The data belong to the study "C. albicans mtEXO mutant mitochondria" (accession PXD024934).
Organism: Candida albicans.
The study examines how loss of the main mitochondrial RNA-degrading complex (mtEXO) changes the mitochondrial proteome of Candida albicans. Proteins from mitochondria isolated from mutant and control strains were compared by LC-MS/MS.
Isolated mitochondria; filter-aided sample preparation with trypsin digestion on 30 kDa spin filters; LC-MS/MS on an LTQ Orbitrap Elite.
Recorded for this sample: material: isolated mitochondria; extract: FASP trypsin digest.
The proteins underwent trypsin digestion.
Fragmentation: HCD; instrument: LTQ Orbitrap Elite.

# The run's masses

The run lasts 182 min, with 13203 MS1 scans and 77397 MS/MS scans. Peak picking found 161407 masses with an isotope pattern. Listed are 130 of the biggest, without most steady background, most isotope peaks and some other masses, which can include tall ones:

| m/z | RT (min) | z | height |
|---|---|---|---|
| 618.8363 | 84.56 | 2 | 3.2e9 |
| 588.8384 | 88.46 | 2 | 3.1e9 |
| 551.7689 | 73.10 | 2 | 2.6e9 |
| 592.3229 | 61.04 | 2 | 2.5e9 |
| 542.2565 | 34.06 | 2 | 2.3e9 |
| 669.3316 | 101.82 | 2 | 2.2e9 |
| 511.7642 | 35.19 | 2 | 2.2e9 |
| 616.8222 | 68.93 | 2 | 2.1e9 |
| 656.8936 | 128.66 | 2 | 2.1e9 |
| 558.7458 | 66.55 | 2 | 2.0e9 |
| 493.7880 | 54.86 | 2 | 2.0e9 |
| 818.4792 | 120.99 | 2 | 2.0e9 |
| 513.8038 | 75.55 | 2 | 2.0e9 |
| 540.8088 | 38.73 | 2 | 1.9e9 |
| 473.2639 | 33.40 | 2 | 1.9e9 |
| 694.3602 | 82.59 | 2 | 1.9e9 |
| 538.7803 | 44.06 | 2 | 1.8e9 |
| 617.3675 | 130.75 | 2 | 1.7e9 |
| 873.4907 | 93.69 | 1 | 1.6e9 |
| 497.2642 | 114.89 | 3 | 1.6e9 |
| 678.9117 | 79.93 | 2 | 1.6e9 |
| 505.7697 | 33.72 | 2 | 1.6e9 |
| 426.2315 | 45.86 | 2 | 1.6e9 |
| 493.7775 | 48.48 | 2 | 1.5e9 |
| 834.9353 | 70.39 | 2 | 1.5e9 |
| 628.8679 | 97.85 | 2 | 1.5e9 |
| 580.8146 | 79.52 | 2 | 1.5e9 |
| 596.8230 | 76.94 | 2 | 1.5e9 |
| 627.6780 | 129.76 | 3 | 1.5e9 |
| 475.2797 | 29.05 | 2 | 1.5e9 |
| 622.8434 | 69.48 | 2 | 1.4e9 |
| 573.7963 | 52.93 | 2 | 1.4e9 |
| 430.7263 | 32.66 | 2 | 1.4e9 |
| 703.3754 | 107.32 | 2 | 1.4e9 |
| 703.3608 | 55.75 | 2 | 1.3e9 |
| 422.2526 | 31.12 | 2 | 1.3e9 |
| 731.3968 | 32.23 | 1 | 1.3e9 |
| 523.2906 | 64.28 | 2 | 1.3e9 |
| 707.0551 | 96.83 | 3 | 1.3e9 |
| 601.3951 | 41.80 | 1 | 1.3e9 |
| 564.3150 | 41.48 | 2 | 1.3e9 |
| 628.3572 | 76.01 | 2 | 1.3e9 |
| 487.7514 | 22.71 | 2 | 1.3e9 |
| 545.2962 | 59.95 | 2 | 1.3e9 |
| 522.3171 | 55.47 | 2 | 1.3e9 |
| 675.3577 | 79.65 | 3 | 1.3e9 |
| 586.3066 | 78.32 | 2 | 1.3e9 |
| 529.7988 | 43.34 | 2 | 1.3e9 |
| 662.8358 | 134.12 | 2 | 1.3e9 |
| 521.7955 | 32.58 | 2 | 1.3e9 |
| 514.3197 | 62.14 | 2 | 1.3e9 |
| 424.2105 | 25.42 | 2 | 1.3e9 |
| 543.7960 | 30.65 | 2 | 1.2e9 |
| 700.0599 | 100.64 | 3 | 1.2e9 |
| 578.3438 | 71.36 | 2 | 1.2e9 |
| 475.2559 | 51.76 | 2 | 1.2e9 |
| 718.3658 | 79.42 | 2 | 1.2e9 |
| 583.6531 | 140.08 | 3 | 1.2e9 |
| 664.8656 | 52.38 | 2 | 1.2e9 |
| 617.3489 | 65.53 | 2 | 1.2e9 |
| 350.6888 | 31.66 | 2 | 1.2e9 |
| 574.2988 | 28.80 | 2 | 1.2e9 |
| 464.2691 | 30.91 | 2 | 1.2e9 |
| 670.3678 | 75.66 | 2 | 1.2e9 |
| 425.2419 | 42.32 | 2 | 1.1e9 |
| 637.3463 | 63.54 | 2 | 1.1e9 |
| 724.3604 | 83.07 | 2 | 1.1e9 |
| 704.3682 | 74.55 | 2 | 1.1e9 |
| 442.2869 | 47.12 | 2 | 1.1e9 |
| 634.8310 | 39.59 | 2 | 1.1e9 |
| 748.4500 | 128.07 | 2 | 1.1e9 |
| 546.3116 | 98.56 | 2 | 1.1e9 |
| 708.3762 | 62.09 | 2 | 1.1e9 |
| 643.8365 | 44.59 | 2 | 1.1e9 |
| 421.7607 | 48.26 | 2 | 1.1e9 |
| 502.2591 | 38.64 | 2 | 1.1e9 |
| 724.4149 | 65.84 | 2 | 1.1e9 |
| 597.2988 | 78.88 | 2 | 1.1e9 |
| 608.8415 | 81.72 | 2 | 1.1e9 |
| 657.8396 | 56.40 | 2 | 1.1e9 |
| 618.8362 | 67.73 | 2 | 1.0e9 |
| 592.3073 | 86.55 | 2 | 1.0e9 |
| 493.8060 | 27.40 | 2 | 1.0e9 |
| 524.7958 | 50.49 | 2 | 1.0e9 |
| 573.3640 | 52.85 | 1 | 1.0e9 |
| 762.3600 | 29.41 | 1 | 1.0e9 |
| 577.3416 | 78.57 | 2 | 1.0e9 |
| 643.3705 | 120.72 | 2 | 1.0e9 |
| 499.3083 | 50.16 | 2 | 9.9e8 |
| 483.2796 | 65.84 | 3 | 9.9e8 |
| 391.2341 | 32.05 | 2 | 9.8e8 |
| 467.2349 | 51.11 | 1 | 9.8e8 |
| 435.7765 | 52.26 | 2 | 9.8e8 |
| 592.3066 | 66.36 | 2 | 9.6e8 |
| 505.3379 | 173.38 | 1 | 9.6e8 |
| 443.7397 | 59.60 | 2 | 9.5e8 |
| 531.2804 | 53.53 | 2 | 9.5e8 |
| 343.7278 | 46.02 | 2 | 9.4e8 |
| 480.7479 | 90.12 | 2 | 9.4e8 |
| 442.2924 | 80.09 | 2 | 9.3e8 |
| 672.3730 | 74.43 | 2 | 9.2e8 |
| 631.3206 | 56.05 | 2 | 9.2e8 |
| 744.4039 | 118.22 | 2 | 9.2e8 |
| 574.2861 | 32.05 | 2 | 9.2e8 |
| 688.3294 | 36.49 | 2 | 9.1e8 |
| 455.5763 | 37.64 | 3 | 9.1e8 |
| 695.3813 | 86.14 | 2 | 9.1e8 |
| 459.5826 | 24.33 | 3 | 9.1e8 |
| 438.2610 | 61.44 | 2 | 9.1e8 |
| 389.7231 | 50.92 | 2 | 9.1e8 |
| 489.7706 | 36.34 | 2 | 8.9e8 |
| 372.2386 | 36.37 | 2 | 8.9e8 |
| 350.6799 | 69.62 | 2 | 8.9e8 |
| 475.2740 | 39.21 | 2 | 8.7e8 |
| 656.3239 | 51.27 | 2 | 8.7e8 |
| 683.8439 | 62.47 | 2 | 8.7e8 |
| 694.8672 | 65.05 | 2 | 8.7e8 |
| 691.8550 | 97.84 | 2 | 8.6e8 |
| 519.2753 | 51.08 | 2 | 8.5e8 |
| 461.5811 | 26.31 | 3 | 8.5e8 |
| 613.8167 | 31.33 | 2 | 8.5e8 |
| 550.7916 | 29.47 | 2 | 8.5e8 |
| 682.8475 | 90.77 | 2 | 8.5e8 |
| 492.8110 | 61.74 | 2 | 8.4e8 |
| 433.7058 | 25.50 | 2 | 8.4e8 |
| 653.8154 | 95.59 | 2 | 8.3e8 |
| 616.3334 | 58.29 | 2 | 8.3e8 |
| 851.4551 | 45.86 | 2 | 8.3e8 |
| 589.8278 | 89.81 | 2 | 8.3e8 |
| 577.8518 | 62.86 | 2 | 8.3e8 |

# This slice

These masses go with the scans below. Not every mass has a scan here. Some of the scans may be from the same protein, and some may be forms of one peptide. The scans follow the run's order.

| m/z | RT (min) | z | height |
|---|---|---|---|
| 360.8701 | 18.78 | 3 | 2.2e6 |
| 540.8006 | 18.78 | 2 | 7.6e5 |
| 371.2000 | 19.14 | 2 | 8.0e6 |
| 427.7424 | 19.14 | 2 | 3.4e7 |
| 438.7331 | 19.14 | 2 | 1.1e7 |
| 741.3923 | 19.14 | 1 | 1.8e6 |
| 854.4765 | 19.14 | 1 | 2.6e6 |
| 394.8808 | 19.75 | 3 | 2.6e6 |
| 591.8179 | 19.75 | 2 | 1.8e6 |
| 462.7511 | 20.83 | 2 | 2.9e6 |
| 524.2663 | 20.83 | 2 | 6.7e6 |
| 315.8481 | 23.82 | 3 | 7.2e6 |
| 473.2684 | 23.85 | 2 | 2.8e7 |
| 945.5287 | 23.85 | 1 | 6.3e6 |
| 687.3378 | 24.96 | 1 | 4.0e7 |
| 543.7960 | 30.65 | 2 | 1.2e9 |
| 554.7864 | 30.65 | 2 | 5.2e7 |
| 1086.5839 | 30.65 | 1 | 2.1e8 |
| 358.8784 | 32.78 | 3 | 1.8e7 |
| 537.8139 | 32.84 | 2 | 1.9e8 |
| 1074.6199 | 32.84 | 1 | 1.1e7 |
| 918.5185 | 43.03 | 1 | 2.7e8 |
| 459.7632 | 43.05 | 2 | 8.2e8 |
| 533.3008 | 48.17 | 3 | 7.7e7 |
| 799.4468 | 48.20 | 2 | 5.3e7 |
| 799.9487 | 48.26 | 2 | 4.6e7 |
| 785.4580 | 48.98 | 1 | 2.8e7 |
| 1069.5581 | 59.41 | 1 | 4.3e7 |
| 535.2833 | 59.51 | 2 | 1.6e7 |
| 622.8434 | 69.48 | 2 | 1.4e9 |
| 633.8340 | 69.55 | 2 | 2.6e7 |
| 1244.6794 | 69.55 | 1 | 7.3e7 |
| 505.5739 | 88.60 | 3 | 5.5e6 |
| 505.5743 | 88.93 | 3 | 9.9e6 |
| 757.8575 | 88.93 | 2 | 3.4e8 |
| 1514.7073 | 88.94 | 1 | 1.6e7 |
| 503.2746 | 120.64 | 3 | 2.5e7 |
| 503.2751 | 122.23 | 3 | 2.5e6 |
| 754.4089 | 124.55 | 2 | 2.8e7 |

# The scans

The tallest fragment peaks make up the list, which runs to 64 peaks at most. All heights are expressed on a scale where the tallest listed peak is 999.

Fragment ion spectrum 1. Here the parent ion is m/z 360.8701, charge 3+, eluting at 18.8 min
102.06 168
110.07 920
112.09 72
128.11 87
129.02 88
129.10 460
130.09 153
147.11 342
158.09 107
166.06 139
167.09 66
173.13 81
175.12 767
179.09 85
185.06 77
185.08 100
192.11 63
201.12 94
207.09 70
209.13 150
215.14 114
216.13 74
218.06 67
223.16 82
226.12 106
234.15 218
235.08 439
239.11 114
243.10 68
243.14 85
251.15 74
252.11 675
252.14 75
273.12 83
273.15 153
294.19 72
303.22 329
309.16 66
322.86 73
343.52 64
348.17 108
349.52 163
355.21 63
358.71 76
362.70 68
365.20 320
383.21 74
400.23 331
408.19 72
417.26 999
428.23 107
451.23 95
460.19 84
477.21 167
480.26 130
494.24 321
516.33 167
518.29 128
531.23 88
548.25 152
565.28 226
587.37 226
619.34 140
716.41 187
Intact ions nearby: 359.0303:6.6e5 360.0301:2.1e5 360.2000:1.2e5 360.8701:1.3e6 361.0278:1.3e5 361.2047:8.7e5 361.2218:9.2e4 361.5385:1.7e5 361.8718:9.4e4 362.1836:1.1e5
Assignments:
175.12,y_1
303.22,y_2
417.26,y_3
209.13,y_3^2+
516.33,y_4
587.37,y_5
294.19,y_5^2+
716.41,y_6
358.71,y_6^2+
322.86,y_8^3+
252.11,b_2
365.20,b_3
494.24,b_4
565.28,b_5
158.09,y_1-17
400.23,y_3-17
235.08,b_2-17
348.17,b_3-17
477.21,b_4-17
548.25,b_5-17
215.14,internal IE-28
223.16,internal HI-28
243.14,internal IE
251.15,internal HI
451.23,internal HIEA
102.06,imm. E
110.07,imm. H
112.09,imm. R-17
Peptide: NHIEAVNKR
Est. probability: 99%

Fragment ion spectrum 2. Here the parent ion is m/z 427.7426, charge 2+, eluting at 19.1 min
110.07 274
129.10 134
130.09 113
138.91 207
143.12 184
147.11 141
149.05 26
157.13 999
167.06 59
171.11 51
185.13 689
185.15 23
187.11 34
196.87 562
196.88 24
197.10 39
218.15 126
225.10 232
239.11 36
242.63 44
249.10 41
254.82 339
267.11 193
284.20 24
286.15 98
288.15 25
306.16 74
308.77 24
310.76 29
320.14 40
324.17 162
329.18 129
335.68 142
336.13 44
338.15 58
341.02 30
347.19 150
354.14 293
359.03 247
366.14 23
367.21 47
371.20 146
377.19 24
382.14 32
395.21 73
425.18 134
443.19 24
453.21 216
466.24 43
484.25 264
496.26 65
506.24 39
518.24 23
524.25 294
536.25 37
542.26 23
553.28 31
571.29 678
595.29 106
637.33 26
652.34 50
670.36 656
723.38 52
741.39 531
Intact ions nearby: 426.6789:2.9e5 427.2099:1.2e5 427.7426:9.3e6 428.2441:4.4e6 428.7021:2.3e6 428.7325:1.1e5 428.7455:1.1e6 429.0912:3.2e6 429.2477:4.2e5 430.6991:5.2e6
Assignments:
147.11,y_1
218.15,y_2
347.19,y_3
484.25,y_4
242.63,y_4^2+
571.29,y_5
286.15,y_5^2+
670.36,y_6
335.68,y_6^2+
741.39,y_7
371.20,y_7^2+
185.13,b_2
284.20,b_3
637.33,b_6
129.10,y_1-18
130.09,y_1-17
329.18,y_3-18
466.24,y_4-18
553.28,y_5-18
652.34,y_6-18
723.38,y_7-18
157.13,a_2
143.12,internal AV-28
171.11,internal AV
187.11,internal VS
197.10,internal SH-28
225.10,internal SH
239.11,internal HE-28
249.10,internal HE-18
267.11,internal HE
306.16,internal VSH-18
320.14,internal HEA-18
324.17,internal VSH
336.13,internal SHE-18
338.15,internal HEA
354.14,internal SHE
395.21,internal AVSH
453.21,internal VSHE
110.07,imm. H
Peptide: LAVSHEAK
Est. probability: 99%

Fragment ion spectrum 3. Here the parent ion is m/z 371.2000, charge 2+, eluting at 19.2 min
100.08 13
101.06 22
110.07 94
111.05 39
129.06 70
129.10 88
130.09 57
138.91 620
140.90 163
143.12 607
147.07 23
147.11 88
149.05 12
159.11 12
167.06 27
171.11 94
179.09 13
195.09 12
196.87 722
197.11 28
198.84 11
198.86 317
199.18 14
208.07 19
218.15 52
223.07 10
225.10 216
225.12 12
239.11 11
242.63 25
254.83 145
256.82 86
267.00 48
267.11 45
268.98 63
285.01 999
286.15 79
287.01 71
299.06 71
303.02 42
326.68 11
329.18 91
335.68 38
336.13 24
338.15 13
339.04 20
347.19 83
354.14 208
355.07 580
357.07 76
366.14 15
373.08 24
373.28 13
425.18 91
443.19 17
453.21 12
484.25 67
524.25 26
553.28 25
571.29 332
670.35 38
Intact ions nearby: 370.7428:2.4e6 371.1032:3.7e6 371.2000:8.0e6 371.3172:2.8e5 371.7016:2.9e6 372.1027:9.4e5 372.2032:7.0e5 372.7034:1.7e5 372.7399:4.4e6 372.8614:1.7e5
Relative to scan 2, the neutral mass is about 113.09 Da lighter. The two peak together, so the shorter may have broken off the longer in the ion source. Recurring here: that scan's y_2, y_3, y_4, y_4^2+, y_5, y_5^2+, y_6 and y_6^2+. Shifted by that mass: that scan's b_3 to 171.11 (b_2 here), b_6 to 524.25 (b_5 here).
Assignments:
147.11,y_1
218.15,y_2
347.19,y_3
484.25,y_4
242.63,y_4^2+
571.29,y_5
286.15,y_5^2+
670.35,y_6
335.68,y_6^2+
171.11,b_2
524.25,b_5
129.10,y_1-18
130.09,y_1-17
329.18,y_3-18
553.28,y_5-18
326.68,y_6-18^2+
143.12,a_2
336.13,internal SHE-18
338.15,internal HEA
354.14,internal SHE
425.18,internal SHEA
453.21,internal VSHE
110.07,imm. H
Peptide: AVSHEAK
Est. probability: 99%

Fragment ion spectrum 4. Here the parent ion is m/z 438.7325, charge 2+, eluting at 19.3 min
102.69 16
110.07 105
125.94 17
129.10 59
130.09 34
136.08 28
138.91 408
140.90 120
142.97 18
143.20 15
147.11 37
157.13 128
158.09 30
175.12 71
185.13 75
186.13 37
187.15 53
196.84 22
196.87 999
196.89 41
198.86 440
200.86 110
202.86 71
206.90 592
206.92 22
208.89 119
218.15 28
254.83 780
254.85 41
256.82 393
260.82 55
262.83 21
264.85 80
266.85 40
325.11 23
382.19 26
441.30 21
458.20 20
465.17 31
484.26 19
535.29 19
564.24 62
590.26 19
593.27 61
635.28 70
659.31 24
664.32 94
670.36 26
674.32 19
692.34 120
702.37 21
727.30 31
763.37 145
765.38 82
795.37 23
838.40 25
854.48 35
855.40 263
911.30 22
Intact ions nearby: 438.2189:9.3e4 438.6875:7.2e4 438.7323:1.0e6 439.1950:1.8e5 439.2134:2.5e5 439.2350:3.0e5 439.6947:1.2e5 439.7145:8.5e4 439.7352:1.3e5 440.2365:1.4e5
Assignments:
147.11,y_1
218.15,y_2
593.27,y_5
692.34,y_6
763.37,y_7
382.19,y_7^2+
185.13,b_2
659.31,b_6
129.10,y_1-18
130.09,y_1-17
674.32,y_6-18
157.13,a_2
110.07,imm. H
Peptide: LAVSHEAK and a sodium ion in place of a proton (+21.982 Da), position not fixed by the fragments
Est. probability: 40%
Next best: anything else [60%]

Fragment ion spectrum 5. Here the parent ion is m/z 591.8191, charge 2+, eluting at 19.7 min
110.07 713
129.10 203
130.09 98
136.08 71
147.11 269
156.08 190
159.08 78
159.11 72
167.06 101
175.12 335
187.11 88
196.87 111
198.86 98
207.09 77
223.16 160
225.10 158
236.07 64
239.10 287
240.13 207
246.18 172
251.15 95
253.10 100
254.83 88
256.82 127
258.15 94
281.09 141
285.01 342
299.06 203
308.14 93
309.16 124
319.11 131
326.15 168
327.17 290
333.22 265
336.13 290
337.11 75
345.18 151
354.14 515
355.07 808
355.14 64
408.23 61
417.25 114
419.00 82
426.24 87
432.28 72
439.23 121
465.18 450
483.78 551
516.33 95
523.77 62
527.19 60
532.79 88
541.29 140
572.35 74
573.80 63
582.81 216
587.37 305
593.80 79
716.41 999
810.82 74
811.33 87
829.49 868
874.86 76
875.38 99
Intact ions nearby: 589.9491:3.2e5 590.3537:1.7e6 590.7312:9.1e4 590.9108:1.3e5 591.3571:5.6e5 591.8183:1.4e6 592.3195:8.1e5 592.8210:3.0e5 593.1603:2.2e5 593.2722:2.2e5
Relative to scan 1, this peptide measures about 102.04 Da heavier. Shared peaks include that scan's y_1, y_3, y_4, y_5 and y_6. Moved by the same mass: scan 1's b_2 to 354.14 (b_3 here).
Assignments:
175.12,y_1
417.25,y_3
516.33,y_4
587.37,y_5
716.41,y_6
829.49,y_7
483.78,y_8^2+
541.29,y_9^2+
354.14,b_3
336.13,b_3-18
337.11,b_3-17
326.15,a_3
582.81,parent-18^2+
223.16,internal HI-28
225.10,internal N[+0.9840]H-28
251.15,internal HI
253.10,internal N[+0.9840]H
110.07,imm. H
Peptide: TN[+0.9840]HIEAVNKR
Est. probability: 99%

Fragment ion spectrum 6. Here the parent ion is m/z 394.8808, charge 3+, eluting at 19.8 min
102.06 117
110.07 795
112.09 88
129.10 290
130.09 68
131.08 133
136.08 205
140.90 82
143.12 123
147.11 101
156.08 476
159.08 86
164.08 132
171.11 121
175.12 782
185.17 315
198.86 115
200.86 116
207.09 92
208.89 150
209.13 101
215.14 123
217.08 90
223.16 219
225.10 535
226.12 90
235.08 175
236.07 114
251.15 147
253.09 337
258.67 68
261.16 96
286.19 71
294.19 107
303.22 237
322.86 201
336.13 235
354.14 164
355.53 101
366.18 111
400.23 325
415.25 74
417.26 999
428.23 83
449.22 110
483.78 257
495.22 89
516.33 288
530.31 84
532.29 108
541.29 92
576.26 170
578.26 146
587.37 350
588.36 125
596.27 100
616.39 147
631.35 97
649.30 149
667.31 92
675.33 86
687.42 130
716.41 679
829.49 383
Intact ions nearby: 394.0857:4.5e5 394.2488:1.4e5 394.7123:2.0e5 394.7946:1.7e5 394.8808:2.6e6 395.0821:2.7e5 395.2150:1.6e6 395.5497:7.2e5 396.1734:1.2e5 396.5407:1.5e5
Same neutral mass as scan 5, in a different charge state and at about the same time. Recurring here: that scan's y_1, y_3, y_4, y_5, y_6, y_7, y_8^2+ and y_9^2+.
Assignments:
175.12,y_1
303.22,y_2
417.26,y_3
209.13,y_3^2+
516.33,y_4
258.67,y_4^2+
587.37,y_5
294.19,y_5^2+
716.41,y_6
829.49,y_7
415.25,y_7^2+
483.78,y_8^2+
322.86,y_8^3+
541.29,y_9^2+
217.08,b_2
354.14,b_3
596.27,b_5
667.31,b_6
286.19,y_2-17
400.23,y_3-17
532.29,y_9-18^2+
336.13,b_3-18
449.22,b_4-18
578.26,b_5-18
649.30,b_6-18
143.12,internal AV-28
171.11,internal AV
223.16,internal HI-28
225.10,internal N[+0.9840]H-28
251.15,internal HI
253.09,internal N[+0.9840]H
366.18,internal N[+0.9840]HI
495.22,internal N[+0.9840]HIE
102.06,imm. E
110.07,imm. H
112.09,imm. R-17
Peptide: TN[+0.9840]HIEAVNKR
Est. probability: 99%

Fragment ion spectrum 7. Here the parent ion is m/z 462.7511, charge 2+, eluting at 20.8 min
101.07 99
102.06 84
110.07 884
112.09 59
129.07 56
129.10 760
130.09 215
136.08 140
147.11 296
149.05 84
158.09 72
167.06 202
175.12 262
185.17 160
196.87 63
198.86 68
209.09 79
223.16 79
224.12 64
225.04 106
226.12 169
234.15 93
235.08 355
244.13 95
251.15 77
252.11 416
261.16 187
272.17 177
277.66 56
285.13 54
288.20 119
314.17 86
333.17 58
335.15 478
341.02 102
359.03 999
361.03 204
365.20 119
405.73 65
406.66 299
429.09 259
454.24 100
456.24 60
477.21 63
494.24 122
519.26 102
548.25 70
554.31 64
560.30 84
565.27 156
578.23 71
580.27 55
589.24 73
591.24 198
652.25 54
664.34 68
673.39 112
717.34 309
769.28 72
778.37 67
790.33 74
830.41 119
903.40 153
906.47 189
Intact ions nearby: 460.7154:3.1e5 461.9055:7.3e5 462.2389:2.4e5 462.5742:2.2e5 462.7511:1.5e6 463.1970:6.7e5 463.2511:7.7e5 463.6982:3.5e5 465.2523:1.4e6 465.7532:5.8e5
Against scan 1, the neutral mass is about 156.10 Da lighter. Recurring here: that scan's b_2, b_3, b_4 and b_5. Moved by the same mass: that scan's y_2 to 147.11 (y_1 here), y_3 to 261.16 (y_2 here), y_6 to 560.30 (y_5 here).
Assignments:
147.11,y_1
261.16,y_2
560.30,y_5
673.39,y_6
405.73,y_7^2+
252.11,b_2
365.20,b_3
494.24,b_4
565.27,b_5
664.34,b_6
129.10,y_1-18
130.09,y_1-17
244.13,y_2-17
235.08,b_2-17
477.21,b_4-17
548.25,b_5-17
224.12,a_2
454.24,parent-17^2+
314.17,internal IEA
102.06,imm. E
110.07,imm. H
Peptide: NHIEAVNK
Est. probability: 99%

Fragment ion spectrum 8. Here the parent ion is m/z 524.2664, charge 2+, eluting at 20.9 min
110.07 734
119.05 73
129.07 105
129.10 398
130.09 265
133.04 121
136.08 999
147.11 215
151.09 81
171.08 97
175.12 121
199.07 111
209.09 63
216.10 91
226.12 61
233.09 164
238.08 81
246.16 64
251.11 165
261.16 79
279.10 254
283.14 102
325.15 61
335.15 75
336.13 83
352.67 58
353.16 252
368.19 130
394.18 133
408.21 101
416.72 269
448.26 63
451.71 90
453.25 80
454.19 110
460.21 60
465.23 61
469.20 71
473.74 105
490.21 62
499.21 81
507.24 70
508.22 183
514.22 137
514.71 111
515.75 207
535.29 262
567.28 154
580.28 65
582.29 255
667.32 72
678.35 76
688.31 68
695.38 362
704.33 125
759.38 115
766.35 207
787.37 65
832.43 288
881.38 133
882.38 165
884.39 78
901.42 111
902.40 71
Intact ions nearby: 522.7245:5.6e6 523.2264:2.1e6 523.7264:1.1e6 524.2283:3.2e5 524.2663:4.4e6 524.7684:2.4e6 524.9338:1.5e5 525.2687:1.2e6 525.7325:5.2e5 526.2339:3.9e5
Relative to scan 7, this peptide measures about 123.03 Da heavier. The two peak together, so the shorter may have broken off the longer in the ion source. Shared peaks include that scan's y_1 and y_2. Moved by the same mass: that scan's b_5 to 688.31 (b_6 here), b_6 to 787.37 (b_7 here).
Assignments:
147.11,y_1
261.16,y_2
582.29,y_5
832.43,y_7
416.72,y_7^2+
473.74,y_8^2+
216.10,b_2
353.16,b_3
688.31,b_6
787.37,b_7
901.42,b_8
129.10,y_1-18
130.09,y_1-17
678.35,y_6-17
408.21,y_7-17^2+
465.23,y_8-17^2+
199.07,b_2-17
335.15,b_3-18
336.13,b_3-17
884.39,b_8-17
759.38,a_7
515.75,parent-17^2+
110.07,imm. H
Peptide: TNHIEAVNK with a sodium ion in place of a proton (+21.982 Da) (unlocalised)
Est. probability: 90%

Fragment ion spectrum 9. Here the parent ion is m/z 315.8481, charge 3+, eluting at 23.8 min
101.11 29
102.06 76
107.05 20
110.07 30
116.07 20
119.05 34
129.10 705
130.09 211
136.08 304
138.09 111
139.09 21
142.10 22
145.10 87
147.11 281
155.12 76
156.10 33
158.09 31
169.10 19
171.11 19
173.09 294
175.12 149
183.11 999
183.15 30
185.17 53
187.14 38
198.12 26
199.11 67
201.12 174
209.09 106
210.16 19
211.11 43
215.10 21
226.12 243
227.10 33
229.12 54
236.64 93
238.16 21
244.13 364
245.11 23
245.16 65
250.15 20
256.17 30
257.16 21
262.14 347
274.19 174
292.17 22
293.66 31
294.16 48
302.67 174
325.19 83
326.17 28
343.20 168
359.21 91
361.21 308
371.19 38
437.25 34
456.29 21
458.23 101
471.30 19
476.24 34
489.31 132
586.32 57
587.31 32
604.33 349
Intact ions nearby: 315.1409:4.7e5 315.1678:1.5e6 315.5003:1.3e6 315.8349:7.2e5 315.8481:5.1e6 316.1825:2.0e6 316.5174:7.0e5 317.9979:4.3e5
Assignments:
147.11,y_1
262.14,y_2
361.21,y_3
489.31,y_4
245.16,y_4^2+
604.33,y_5
302.67,y_5^2+
359.21,y_6^2+
229.12,b_2
129.10,y_1-18
130.09,y_1-17
244.13,y_2-18
343.20,y_3-18
471.30,y_4-18
236.64,y_4-17^2+
586.32,y_5-18
293.66,y_5-18^2+
294.16,y_5-17^2+
211.11,b_2-18
102.06,a_1
201.12,a_2
215.10,internal VD
456.29,internal VIDK
458.23,internal DKVD
101.11,imm. K
Peptide: EVIDKVDK
Est. probability: 99%

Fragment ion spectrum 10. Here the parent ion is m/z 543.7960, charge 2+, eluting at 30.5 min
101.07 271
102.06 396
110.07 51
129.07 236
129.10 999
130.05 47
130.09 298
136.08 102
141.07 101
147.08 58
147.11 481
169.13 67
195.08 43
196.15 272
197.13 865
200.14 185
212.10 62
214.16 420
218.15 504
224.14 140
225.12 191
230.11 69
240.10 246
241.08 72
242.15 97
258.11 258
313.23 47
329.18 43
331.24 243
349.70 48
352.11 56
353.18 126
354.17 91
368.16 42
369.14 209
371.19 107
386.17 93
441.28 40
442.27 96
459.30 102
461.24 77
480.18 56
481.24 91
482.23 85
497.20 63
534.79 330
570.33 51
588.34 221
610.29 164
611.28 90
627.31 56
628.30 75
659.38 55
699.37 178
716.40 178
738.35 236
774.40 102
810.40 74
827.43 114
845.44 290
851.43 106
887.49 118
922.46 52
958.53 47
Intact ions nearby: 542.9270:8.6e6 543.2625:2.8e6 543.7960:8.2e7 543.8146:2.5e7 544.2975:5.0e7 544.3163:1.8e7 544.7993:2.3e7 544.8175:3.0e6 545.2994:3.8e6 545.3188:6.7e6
Assignments:
147.11,y_1
218.15,y_2
331.24,y_3
459.30,y_4
588.34,y_5
716.40,y_6
845.44,y_7
958.53,y_8
242.15,b_2
371.19,b_3
628.30,b_5
129.10,y_1-18
130.09,y_1-17
200.14,y_2-18
313.23,y_3-18
441.28,y_4-18
442.27,y_4-17
570.33,y_5-18
699.37,y_6-17
349.70,y_6-18^2+
827.43,y_7-18
224.14,b_2-18
225.12,b_2-17
353.18,b_3-18
354.17,b_3-17
481.24,b_4-18
482.23,b_4-17
610.29,b_5-18
738.35,b_6-18
851.43,b_7-18
922.46,b_8-18
101.07,a_1
214.16,a_2
534.79,parent-18^2+
230.11,internal EQ-28
240.10,internal EQ-18
258.11,internal EQ
368.16,internal QEQ-18
386.17,internal QEQ
102.06,imm. E
Peptide: QLEQEQLAK
Est. probability: 99%

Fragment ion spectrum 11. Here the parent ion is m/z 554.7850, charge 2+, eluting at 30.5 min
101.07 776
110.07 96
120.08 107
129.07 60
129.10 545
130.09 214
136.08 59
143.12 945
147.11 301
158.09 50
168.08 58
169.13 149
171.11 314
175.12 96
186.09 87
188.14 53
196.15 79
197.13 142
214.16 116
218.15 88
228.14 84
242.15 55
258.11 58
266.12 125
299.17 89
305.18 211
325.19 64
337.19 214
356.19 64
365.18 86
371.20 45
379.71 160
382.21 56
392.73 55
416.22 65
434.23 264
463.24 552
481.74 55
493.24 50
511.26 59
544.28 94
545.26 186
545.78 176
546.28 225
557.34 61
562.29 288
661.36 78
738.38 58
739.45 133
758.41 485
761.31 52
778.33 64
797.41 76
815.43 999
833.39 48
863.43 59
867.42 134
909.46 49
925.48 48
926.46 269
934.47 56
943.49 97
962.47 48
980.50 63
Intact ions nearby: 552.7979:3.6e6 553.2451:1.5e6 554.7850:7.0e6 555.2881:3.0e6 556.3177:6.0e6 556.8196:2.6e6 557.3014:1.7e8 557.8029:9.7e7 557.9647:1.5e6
Compared with scan 10, the neutral mass is about 21.98 Da heavier. Shared peaks include scan 10's b_2, b_3, y_1 and y_2. Shifted by that mass: scan 10's y_6 to 738.38, y_7 to 867.42, y_8 to 980.50.
Assignments:
147.11,y_1
218.15,y_2
738.38,y_6
867.42,y_7
980.50,y_8
242.15,b_2
371.20,b_3
778.33,b_6
962.47,b_8
129.10,y_1-18
130.09,y_1-17
761.31,b_6-17
101.07,a_1
214.16,a_2
934.47,a_8
545.78,parent-18^2+
546.28,parent-17^2+
Peptide: QLEQEQLAK and a sodium ion in place of a proton (+21.982 Da), position not fixed by the fragments
Est. probability: 75%
Next best: anything else [25%]

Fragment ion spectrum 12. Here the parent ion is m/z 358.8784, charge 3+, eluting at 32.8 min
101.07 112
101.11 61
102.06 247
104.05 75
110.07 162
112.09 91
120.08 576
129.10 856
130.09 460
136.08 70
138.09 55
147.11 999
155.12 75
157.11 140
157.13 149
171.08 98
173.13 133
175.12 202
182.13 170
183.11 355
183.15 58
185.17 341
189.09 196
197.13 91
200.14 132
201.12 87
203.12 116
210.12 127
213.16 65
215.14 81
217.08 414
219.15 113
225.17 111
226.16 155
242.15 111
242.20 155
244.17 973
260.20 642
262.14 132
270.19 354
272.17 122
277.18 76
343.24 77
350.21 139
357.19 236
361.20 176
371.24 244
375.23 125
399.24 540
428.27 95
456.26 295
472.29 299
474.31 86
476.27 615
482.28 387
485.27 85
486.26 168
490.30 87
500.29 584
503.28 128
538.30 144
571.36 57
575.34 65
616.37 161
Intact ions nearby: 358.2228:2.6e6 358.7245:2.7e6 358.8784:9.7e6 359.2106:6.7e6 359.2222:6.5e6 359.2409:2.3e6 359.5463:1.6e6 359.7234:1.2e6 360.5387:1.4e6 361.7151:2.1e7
Assignments:
147.11,y_1
260.20,y_2
476.27,y_4
575.34,y_5
270.19,b_2
399.24,b_3
500.29,b_4
129.10,y_1-18
130.09,y_1-17
482.28,b_4-18
242.20,a_2
371.24,a_3
472.29,a_4
101.11,imm. K
102.06,imm. E
112.09,imm. R-17
Peptide: RIETVSELK
Est. probability: 99%

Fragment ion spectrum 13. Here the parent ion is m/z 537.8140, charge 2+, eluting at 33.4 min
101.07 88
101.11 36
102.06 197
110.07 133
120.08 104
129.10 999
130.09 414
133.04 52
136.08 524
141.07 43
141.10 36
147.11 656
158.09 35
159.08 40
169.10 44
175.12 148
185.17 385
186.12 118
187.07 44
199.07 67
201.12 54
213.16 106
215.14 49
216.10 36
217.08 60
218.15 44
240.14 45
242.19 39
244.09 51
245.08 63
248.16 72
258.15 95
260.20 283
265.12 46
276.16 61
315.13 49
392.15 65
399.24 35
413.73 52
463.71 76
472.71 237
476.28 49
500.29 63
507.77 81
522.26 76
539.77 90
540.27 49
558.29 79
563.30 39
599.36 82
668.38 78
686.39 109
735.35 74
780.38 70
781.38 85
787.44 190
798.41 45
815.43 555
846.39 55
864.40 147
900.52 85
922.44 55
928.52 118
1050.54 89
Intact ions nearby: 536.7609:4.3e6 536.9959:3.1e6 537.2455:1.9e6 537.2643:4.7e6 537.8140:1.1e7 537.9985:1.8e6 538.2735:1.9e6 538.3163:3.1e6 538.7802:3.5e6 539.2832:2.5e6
The same neutral mass as scan 12, in a different charge state. Shared peaks include that scan's b_3, b_4, y_1, y_2 and y_4.
Assignments:
147.11,y_1
260.20,y_2
476.28,y_4
399.24,b_3
500.29,b_4
599.36,b_5
686.39,b_6
815.43,b_7
928.52,b_8
129.10,y_1-18
130.09,y_1-17
242.19,y_2-18
668.38,b_6-18
798.41,b_7-17
787.44,a_7
900.52,a_8
101.11,imm. K
102.06,imm. E
Peptide: RIETVSELK
Est. probability: 99%

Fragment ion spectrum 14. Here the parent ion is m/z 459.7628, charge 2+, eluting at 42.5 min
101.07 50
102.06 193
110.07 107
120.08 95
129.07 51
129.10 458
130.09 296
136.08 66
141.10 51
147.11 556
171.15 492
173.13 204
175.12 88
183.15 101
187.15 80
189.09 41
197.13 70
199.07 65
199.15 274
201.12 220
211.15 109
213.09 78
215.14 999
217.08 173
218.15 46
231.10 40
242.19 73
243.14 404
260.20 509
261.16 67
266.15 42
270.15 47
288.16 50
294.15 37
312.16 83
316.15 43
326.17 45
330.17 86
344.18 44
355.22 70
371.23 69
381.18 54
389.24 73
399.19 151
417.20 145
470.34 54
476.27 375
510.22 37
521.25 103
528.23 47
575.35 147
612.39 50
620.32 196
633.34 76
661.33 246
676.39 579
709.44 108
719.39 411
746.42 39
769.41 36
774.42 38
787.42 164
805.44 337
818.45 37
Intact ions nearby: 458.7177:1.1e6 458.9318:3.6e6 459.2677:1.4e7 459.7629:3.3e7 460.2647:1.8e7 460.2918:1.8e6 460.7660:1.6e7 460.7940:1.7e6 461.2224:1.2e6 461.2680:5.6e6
Relative to scan 12, this peptide measures about 156.10 Da lighter. Shared peaks include scan 12's y_1, y_2, y_4 and y_5. Moved by the same mass: scan 12's b_3 to 243.14 (b_2 here), b_4 to 344.18 (b_3 here).
Assignments:
147.11,y_1
260.20,y_2
389.24,y_3
476.27,y_4
575.35,y_5
676.39,y_6
805.44,y_7
243.14,b_2
344.18,b_3
129.10,y_1-18
130.09,y_1-17
242.19,y_2-18
371.23,y_3-18
787.42,y_7-18
326.17,b_3-18
215.14,a_2
173.13,internal TV-28
189.09,internal SE-28
199.07,internal SE-18
201.12,internal TV
213.09,internal ET-18
217.08,internal SE
231.10,internal ET
270.15,internal TVS-18
288.16,internal TVS
312.16,internal ETV-18
316.15,internal VSE
330.17,internal ETV
417.20,internal ETVS
102.06,imm. E
Peptide: IETVSELK
Est. probability: 99%

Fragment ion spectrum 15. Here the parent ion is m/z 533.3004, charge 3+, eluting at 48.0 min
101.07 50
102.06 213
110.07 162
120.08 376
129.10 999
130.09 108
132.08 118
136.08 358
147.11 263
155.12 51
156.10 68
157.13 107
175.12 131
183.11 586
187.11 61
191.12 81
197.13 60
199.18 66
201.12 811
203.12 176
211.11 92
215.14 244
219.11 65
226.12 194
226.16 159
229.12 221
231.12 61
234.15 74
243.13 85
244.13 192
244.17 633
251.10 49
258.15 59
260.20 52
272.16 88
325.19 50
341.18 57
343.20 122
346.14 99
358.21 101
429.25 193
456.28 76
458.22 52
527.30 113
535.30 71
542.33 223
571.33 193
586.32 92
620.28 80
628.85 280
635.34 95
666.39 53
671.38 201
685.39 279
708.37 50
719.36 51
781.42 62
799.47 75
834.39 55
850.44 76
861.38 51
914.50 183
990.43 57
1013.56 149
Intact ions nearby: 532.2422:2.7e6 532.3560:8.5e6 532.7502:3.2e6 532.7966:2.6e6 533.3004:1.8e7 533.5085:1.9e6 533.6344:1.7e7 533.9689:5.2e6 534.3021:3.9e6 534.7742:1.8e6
Against scan 9, this peptide measures about 652.36 Da heavier. Recurring here: scan 9's b_2 and y_1. Moved by the same mass, divided by the ion's charge: that scan's y_2 to 914.50 (y_8 here), y_3 to 1013.56 (y_9 here), y_4^2+ to 571.33 (y_10^2+ here), y_5^2+ to 628.85 (y_11^2+ here), y_6^2+ to 685.39 (y_12^2+ here).
Assignments:
147.11,y_1
244.17,y_2
358.21,y_3
429.25,y_4
542.33,y_5
671.38,y_6
799.47,y_7
914.50,y_8
1013.56,y_9
571.33,y_10^2+
628.85,y_11^2+
685.39,y_12^2+
229.12,b_2
129.10,y_1-18
130.09,y_1-17
226.16,y_2-18
341.18,y_3-17
211.11,b_2-18
666.39,b_6-18
781.42,b_7-18
102.06,a_1
201.12,a_2
527.30,parent-18^3+
215.14,internal EI-28
243.13,internal EI
244.13,internal DK
258.15,internal KE
343.20,internal DKV
456.28,internal VIDK
Peptide: EVIDKVDKEIANPK
Est. probability: 99%

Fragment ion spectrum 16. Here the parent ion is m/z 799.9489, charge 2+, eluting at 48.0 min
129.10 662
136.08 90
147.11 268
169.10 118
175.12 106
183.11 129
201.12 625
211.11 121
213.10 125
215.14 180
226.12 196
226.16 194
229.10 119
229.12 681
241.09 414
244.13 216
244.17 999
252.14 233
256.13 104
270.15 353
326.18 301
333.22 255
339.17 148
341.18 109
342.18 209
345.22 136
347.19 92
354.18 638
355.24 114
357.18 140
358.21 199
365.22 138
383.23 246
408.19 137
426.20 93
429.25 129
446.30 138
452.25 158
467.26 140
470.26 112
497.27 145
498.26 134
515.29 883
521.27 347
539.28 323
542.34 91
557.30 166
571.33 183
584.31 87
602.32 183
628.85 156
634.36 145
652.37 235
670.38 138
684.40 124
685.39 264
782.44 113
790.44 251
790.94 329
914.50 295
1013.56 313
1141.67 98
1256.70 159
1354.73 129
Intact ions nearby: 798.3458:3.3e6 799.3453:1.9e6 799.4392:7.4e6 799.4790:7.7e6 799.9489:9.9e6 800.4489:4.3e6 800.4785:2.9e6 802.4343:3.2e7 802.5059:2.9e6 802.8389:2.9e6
Assignments:
147.11,y_1
244.17,y_2
358.21,y_3
429.25,y_4
914.50,y_8
1013.56,y_9
1141.67,y_10
571.33,y_10^2+
1256.70,y_11
628.85,y_11^2+
685.39,y_12^2+
229.12,b_2
684.40,b_6
1354.73,b_12
129.10,y_1-18
226.16,y_2-18
341.18,y_3-17
782.44,y_7-17
211.11,b_2-18
201.12,a_2
790.44,parent-18^2+
790.94,parent-17^2+
Peptide: EVIDKVDKEIANPK at M+1
Est. probability: 99%

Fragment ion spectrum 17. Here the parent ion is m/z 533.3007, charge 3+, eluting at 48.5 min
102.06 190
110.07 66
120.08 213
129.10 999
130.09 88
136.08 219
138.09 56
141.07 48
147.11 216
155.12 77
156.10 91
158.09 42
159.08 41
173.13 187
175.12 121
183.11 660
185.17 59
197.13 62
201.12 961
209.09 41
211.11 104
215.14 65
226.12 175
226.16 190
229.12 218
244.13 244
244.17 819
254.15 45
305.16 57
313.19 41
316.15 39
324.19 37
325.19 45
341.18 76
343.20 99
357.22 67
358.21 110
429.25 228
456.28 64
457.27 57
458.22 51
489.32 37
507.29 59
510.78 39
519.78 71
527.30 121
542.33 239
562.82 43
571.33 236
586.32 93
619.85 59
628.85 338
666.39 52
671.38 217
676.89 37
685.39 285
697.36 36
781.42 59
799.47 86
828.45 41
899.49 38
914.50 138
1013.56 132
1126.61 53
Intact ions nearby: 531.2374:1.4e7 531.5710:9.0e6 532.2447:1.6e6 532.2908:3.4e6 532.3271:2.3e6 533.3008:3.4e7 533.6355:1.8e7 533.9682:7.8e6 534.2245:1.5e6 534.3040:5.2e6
The same precursor as scan 15. The peaks in common include that scan's y_5, y_6, y_7, y_8, y_9, y_10^2+, y_11^2+ and y_12^2+.
Assignments:
147.11,y_1
244.17,y_2
358.21,y_3
429.25,y_4
542.33,y_5
671.38,y_6
799.47,y_7
914.50,y_8
1013.56,y_9
507.29,y_9^2+
571.33,y_10^2+
628.85,y_11^2+
685.39,y_12^2+
457.27,y_12^3+
229.12,b_2
129.10,y_1-18
130.09,y_1-17
226.16,y_2-18
341.18,y_3-17
562.82,y_10-17^2+
619.85,y_11-18^2+
676.89,y_12-17^2+
211.11,b_2-18
324.19,b_3-18
666.39,b_6-18
781.42,b_7-18
519.78,b_9-18^2+
102.06,a_1
201.12,a_2
527.30,parent-18^3+
244.13,internal DK
343.20,internal DKV
357.22,internal IDK
456.28,internal VIDK
Peptide: EVIDKVDKEIANPK
Est. probability: 99%

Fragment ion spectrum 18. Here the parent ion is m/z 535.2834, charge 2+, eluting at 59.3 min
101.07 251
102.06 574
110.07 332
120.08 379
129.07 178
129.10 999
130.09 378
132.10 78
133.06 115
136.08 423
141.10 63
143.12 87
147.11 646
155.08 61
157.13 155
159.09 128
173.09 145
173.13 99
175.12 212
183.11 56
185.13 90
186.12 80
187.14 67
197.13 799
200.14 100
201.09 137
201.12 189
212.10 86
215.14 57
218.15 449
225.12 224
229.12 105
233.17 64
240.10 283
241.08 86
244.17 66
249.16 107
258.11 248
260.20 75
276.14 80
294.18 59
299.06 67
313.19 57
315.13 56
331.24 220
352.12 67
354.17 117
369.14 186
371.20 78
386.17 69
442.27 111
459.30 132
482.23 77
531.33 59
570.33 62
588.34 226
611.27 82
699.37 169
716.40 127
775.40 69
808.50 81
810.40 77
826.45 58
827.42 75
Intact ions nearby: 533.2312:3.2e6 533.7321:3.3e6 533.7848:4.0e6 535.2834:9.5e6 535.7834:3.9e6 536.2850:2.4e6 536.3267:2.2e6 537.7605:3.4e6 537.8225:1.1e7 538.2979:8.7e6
Against scan 10, this peptide measures about 17.03 Da lighter. Shared peaks include scan 10's y_1, y_2, y_3, y_4, y_5 and y_6. Moved by the same mass: that scan's b_2 to 225.12, b_3 to 354.17, b_5 to 611.27.
Assignments:
147.11,y_1
218.15,y_2
331.24,y_3
459.30,y_4
588.34,y_5
716.40,y_6
225.12,b_2
354.17,b_3
482.23,b_4
611.27,b_5
129.10,y_1-18
130.09,y_1-17
200.14,y_2-18
201.12,y_2-17
442.27,y_4-17
570.33,y_5-18
699.37,y_6-17
197.13,a_2
313.19,internal QLA
371.20,internal LEQ
386.17,internal QEQ
101.07,imm. Q
102.06,imm. E
Peptide: [-17.0265]-QLEQEQLAK
Est. probability: 99%

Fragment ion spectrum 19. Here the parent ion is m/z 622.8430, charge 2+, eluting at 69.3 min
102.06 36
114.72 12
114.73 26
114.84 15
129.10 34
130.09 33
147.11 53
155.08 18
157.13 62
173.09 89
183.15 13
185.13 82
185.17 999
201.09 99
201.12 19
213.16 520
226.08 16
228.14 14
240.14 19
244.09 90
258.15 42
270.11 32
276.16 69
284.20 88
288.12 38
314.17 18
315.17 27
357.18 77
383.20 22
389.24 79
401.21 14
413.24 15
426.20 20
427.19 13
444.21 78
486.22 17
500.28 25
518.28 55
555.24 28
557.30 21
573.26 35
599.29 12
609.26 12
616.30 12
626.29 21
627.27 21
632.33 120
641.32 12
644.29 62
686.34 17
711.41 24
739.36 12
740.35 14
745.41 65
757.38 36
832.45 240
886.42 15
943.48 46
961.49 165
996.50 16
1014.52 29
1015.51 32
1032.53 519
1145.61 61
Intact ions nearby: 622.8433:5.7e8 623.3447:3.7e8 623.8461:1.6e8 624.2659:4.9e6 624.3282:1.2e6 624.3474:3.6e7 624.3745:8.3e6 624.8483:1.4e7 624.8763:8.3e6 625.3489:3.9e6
Assignments:
147.11,y_1
276.16,y_2
389.24,y_3
518.28,y_4
632.33,y_5
745.41,y_6
832.45,y_7
961.49,y_8
1032.53,y_9
1145.61,y_10
213.16,b_2
284.20,b_3
413.24,b_4
500.28,b_5
129.10,y_1-18
130.09,y_1-17
258.15,y_2-18
943.48,y_8-18
1014.52,y_9-18
185.17,a_2
157.13,internal LA-28
173.09,internal AE-28
185.13,internal LA
201.09,internal AE
201.12,internal SL
226.08,internal NE-18
228.14,internal LN
244.09,internal NE
270.11,internal AES-18
288.12,internal AES
314.17,internal LAE
315.17,internal SLN
357.18,internal LNE
401.21,internal LAES
444.21,internal ESLN
486.22,internal NEIE
102.06,imm. E
Peptide: VLAESLNEIEK
Est. probability: 99%

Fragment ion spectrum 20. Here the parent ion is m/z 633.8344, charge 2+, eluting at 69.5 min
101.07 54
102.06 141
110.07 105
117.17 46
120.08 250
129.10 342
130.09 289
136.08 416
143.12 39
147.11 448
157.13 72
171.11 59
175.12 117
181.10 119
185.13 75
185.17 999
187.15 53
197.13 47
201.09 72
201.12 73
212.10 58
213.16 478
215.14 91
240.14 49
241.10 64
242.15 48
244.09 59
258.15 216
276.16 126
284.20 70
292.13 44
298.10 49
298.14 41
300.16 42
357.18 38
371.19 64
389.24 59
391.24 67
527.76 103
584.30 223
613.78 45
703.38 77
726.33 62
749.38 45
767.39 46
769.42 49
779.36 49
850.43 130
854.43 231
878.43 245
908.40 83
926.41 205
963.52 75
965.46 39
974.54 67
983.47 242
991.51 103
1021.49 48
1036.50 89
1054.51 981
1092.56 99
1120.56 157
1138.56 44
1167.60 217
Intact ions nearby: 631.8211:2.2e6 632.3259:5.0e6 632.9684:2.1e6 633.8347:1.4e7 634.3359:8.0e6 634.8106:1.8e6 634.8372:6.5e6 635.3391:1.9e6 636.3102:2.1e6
Relative to scan 19, this peptide measures about 21.98 Da heavier. Recurring here: scan 19's b_2, b_3, y_1, y_2 and y_3. Shifted by that mass: that scan's y_6 to 767.39, y_7 to 854.43, y_8 to 983.47, y_9 to 1054.51, y_10 to 1167.60.
Assignments:
147.11,y_1
276.16,y_2
389.24,y_3
767.39,y_6
854.43,y_7
983.47,y_8
1054.51,y_9
527.76,y_9^2+
1167.60,y_10
584.30,y_10^2+
213.16,b_2
284.20,b_3
878.43,b_8
991.51,b_9
1120.56,b_10
129.10,y_1-18
130.09,y_1-17
258.15,y_2-18
749.38,y_6-18
965.46,y_8-18
1036.50,y_9-18
185.17,a_2
850.43,a_8
963.52,a_9
1092.56,a_10
157.13,internal LA-28
185.13,internal LA
201.09,internal AE
201.12,internal SL
102.06,imm. E
Peptide: VLAESLNEIEK plus a sodium ion in place of a proton (+21.982 Da), site not determined
Est. probability: 90%

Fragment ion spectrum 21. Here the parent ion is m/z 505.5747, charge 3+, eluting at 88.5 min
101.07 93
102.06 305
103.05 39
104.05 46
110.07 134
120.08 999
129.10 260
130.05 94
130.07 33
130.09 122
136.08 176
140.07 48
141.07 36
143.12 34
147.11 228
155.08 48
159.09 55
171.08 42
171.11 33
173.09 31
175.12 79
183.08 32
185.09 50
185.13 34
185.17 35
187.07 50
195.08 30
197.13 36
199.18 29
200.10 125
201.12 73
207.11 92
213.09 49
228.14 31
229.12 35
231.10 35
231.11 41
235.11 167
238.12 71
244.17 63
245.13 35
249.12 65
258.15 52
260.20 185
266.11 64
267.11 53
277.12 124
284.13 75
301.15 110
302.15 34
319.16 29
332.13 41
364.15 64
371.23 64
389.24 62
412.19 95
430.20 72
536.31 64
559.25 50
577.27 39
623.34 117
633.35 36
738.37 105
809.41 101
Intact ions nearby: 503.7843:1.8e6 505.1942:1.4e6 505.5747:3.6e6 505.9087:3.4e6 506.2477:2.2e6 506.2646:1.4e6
Assignments:
147.11,y_1
260.20,y_2
389.24,y_3
536.31,y_4
623.34,y_5
738.37,y_6
809.41,y_7
231.10,b_2
430.20,b_4
577.27,b_5
129.10,y_1-18
130.09,y_1-17
371.23,y_3-18
213.09,b_2-18
284.13,b_3-18
412.19,b_4-18
559.25,b_5-18
102.06,a_1
155.08,internal TA-18
173.09,internal TA
187.07,internal AD
200.10,internal AQ
207.11,internal SF-28
235.11,internal SF
249.12,internal FE-28
277.12,internal FE
301.15,internal TAQ
364.15,internal SFE
101.07,imm. Q
120.08,imm. F
Peptide: ETAQFEADSFELK
Est. probability: 99%

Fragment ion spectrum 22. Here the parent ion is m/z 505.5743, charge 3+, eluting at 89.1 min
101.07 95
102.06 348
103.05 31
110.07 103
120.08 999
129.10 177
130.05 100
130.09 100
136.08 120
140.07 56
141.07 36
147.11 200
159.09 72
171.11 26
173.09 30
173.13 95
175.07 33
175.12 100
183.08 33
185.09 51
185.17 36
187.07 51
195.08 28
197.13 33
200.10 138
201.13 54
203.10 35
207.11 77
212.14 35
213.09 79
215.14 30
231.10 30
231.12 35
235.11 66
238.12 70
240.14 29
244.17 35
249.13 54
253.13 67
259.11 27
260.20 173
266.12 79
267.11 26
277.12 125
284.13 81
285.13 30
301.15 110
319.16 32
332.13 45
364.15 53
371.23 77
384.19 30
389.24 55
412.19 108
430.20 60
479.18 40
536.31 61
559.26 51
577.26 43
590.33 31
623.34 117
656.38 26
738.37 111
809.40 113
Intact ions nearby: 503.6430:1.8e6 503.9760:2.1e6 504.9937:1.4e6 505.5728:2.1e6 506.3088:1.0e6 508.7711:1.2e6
Same precursor as scan 21. The peaks in common include scan 21's b_5, y_1, y_2, y_3, y_4, y_5, y_6 and y_7.
Assignments:
147.11,y_1
260.20,y_2
389.24,y_3
536.31,y_4
623.34,y_5
738.37,y_6
809.40,y_7
231.10,b_2
430.20,b_4
577.26,b_5
129.10,y_1-18
130.09,y_1-17
371.23,y_3-18
213.09,b_2-18
284.13,b_3-18
412.19,b_4-18
559.26,b_5-18
102.06,a_1
203.10,a_2
173.09,internal TA
187.07,internal AD
200.10,internal AQ
207.11,internal SF-28
235.11,internal SF
249.13,internal FE-28
259.11,internal FE-18
277.12,internal FE
301.15,internal TAQ
364.15,internal SFE
479.18,internal DSFE
101.07,imm. Q
120.08,imm. F
Peptide: ETAQFEADSFELK
Est. probability: 99%

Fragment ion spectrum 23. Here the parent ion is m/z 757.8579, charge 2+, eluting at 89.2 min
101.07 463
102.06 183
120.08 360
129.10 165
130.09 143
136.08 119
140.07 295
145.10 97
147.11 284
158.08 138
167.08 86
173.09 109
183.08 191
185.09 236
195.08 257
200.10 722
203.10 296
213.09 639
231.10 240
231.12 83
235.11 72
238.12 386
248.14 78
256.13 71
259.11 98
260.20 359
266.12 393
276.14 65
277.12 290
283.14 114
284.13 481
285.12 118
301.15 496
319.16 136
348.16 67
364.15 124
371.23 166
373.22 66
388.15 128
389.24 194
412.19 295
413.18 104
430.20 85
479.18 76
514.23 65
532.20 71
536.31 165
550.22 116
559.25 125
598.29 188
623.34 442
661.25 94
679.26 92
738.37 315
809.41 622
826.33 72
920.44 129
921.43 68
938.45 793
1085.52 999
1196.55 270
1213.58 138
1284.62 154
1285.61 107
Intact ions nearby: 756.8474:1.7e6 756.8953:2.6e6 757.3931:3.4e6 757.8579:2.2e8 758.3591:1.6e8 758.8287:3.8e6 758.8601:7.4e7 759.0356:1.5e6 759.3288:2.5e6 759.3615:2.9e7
Same neutral mass as scan 22, in a different charge state and at about the same time. The peaks in common include that scan's b_4, y_1, y_2, y_3, y_4, y_5, y_6 and y_7.
Assignments:
147.11,y_1
260.20,y_2
389.24,y_3
536.31,y_4
623.34,y_5
738.37,y_6
809.41,y_7
938.45,y_8
1085.52,y_9
1213.58,y_10
1284.62,y_11
231.10,b_2
430.20,b_4
129.10,y_1-18
130.09,y_1-17
371.23,y_3-18
920.44,y_8-18
921.43,y_8-17
1196.55,y_10-17
598.29,y_10-18^2+
213.09,b_2-18
284.13,b_3-18
412.19,b_4-18
559.25,b_5-18
102.06,a_1
203.10,a_2
145.10,internal TA-28
173.09,internal TA
200.10,internal AQ
235.11,internal SF
248.14,internal QF-28
259.11,internal FE-18
276.14,internal QF
277.12,internal FE
283.14,internal TAQ-18
301.15,internal TAQ
348.16,internal FEA
364.15,internal SFE
479.18,internal DSFE
101.07,imm. Q
120.08,imm. F
Peptide: ETAQFEADSFELK
Est. probability: 99%

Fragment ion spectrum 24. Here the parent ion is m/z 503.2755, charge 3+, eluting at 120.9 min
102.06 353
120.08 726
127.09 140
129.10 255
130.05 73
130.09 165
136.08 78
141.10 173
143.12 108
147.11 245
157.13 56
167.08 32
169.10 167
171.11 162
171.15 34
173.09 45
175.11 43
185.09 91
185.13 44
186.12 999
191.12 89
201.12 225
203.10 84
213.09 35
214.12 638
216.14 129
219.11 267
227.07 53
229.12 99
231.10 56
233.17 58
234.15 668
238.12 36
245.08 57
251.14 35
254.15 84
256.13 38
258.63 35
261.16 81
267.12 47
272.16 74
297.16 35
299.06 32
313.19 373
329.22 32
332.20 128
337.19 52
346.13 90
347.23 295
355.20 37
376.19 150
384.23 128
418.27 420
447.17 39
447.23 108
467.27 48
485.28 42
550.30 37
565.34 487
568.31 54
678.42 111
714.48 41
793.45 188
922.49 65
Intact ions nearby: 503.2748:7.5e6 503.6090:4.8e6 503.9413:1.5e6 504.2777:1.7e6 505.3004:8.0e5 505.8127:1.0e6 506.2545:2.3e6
Assignments:
147.11,y_1
234.15,y_2
347.23,y_3
418.27,y_4
565.34,y_5
678.42,y_6
793.45,y_7
922.49,y_8
214.12,b_2
313.19,b_3
384.23,b_4
485.28,b_5
129.10,y_1-18
130.09,y_1-17
216.14,y_2-18
329.22,y_3-18
201.12,y_4-17^2+
467.27,b_5-18
568.31,b_6-18
186.12,a_2
143.12,internal VA-28
157.13,internal AL-28
171.11,internal VA
173.09,internal AT
175.11,internal TT-28
185.09,internal TT-18
185.13,internal AL
191.12,internal FA-28
203.10,internal TT
213.09,internal TE-18
219.11,internal FA
227.07,internal ED-18
229.12,internal DL
231.10,internal TE
233.17,internal LF-28
245.08,internal ED
254.15,internal VAT-18
261.16,internal LF
272.16,internal VAT
332.20,internal LFA
346.13,internal TED
376.19,internal DLF
447.17,internal TTED
447.23,internal DLFA
102.06,imm. E
120.08,imm. F
Peptide: NVVATTEDLFALSK
Est. probability: 99%

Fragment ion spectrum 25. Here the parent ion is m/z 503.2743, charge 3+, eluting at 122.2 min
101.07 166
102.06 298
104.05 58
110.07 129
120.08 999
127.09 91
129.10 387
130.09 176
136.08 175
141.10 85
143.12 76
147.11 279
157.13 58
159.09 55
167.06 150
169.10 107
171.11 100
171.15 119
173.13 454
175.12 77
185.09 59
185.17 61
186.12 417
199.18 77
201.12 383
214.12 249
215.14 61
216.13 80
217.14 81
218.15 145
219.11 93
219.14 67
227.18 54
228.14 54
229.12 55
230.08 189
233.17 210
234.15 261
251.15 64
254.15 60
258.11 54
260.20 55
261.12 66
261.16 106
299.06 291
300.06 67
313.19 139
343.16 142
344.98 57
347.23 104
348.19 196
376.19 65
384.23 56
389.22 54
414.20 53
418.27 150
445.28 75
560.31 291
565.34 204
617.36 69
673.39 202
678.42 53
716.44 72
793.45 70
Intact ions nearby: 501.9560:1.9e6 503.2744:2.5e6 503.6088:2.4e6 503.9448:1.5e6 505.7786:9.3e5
Same precursor as scan 24. Shared peaks include scan 24's b_4, y_1, y_2, y_3, y_4, y_5, y_6 and y_7.
Assignments:
147.11,y_1
234.15,y_2
347.23,y_3
418.27,y_4
565.34,y_5
678.42,y_6
793.45,y_7
214.12,b_2
313.19,b_3
384.23,b_4
129.10,y_1-18
130.09,y_1-17
216.13,y_2-18
201.12,y_4-17^2+
186.12,a_2
376.19,internal DLF
445.28,internal LFAL
102.06,imm. E
120.08,imm. F
Peptide: NVVATTEDLFALSK
Est. probability: 99%

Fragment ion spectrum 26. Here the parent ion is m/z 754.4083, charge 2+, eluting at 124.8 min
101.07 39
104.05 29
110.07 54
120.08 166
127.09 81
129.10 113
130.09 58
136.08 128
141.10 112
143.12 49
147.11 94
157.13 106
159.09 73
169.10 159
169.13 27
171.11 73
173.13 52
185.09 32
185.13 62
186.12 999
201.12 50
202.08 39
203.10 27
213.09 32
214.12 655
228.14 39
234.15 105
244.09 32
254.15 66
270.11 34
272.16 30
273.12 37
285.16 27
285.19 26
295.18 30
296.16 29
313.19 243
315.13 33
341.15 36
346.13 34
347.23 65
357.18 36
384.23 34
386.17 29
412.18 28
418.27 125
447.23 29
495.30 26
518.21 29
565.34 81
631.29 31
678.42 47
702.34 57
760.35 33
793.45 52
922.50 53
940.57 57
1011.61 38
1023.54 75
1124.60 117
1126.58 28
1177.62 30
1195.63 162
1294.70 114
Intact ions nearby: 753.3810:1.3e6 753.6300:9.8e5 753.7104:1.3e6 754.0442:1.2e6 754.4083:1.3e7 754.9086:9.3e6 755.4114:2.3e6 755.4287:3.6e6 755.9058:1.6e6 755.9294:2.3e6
The same neutral mass as scan 25, at another charge, but 3 min later. The peaks in common include that scan's b_4, y_1, y_2, y_3, y_4, y_5, y_6 and y_7.
Assignments:
147.11,y_1
234.15,y_2
347.23,y_3
418.27,y_4
565.34,y_5
678.42,y_6
793.45,y_7
922.50,y_8
1023.54,y_9
1124.60,y_10
1195.63,y_11
1294.70,y_12
214.12,b_2
313.19,b_3
384.23,b_4
129.10,y_1-18
130.09,y_1-17
1177.62,y_11-18
295.18,b_3-18
296.16,b_3-17
186.12,a_2
285.19,a_3
143.12,internal VA-28
157.13,internal AL-28
171.11,internal VA
173.13,internal LS-28
185.09,internal TT-18
185.13,internal AL
201.12,internal LS
203.10,internal TT
254.15,internal VAT-18
272.16,internal VAT
346.13,internal TED
447.23,internal DLFA
120.08,imm. F
Peptide: NVVATTEDLFALSK
Est. probability: 99%

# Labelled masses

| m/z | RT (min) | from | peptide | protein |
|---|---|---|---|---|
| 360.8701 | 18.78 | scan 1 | NHIEAVNKR | ATP4 |
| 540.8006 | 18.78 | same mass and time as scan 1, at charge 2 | NHIEAVNKR | ATP4 |
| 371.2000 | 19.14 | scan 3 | AVSHEAK | ATP4 |
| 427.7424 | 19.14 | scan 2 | LAVSHEAK | ATP4 |
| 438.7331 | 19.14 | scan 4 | LAVSHEAK with a sodium ion in place of a proton (+21.982 Da); the site is not settled (only a guess) | ATP4, if the peptide is right |
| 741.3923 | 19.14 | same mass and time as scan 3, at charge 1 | AVSHEAK | ATP4 |
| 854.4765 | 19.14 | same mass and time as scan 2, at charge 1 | LAVSHEAK | ATP4 |
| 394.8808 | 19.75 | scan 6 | TN[+0.9840]HIEAVNKR | ATP4 |
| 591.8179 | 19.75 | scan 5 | TN[+0.9840]HIEAVNKR | ATP4 |
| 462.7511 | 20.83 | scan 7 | NHIEAVNK | ATP4 |
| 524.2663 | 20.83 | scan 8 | TNHIEAVNK, carrying a sodium ion in place of a proton (+21.982 Da) at an undetermined site | ATP4 |
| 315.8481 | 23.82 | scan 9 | EVIDKVDK | ATP4 |
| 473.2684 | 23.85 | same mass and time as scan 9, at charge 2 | EVIDKVDK | ATP4 |
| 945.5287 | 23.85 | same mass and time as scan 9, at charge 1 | EVIDKVDK | ATP4 |
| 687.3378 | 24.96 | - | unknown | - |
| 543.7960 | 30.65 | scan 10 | QLEQEQLAK | ATP4 |
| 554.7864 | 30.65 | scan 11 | QLEQEQLAK with a sodium ion in place of a proton (+21.982 Da) (unlocalised) (uncertain) | ATP4, if the peptide is right |
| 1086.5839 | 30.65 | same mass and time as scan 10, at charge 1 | QLEQEQLAK | ATP4 |
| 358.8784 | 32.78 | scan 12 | RIETVSELK | ATP4 |
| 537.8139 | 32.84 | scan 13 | RIETVSELK | ATP4 |
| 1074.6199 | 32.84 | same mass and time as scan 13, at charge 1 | RIETVSELK | ATP4 |
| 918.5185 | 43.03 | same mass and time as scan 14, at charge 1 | IETVSELK | ATP4 |
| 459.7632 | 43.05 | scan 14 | IETVSELK | ATP4 |
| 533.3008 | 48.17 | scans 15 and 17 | EVIDKVDKEIANPK | ATP4 |
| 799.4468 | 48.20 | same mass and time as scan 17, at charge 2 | EVIDKVDKEIANPK | ATP4 |
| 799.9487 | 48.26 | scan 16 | EVIDKVDKEIANPK at M+1 | ATP4 |
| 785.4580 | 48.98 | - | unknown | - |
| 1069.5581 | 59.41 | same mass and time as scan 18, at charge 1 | [-17.0265]-QLEQEQLAK | ATP4 |
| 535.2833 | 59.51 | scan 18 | [-17.0265]-QLEQEQLAK | ATP4 |
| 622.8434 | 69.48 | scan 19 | VLAESLNEIEK | ATP4 |
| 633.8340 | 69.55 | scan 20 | VLAESLNEIEK with a sodium ion in place of a proton (+21.982 Da); the site is not settled | ATP4 |
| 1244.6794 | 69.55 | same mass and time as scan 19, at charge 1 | VLAESLNEIEK | ATP4 |
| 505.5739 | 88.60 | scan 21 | ETAQFEADSFELK | ATP4 |
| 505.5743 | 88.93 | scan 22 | ETAQFEADSFELK | ATP4 |
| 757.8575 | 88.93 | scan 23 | ETAQFEADSFELK | ATP4 |
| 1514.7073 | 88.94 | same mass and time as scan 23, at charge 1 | ETAQFEADSFELK | ATP4 |
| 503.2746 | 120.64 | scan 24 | NVVATTEDLFALSK | ATP4 |
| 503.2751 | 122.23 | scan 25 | NVVATTEDLFALSK | ATP4 |
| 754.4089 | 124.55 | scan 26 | NVVATTEDLFALSK | ATP4 |

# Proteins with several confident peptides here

- Scans 1, 2, 3, 5, 6, 7, 8, 9, 10, 12, 13, 14, 15, 16, 17, 18, 19, 20, 21, 22, 23, 24, 25 and 26: 14 peptides of ATP synthase subunit 4 (ATP4, Q59ZE0). These scans cover residues 122-166, 169-176, 191-213 and 218-228 of its 233 residues. Scans 4 and 11 may belong here too.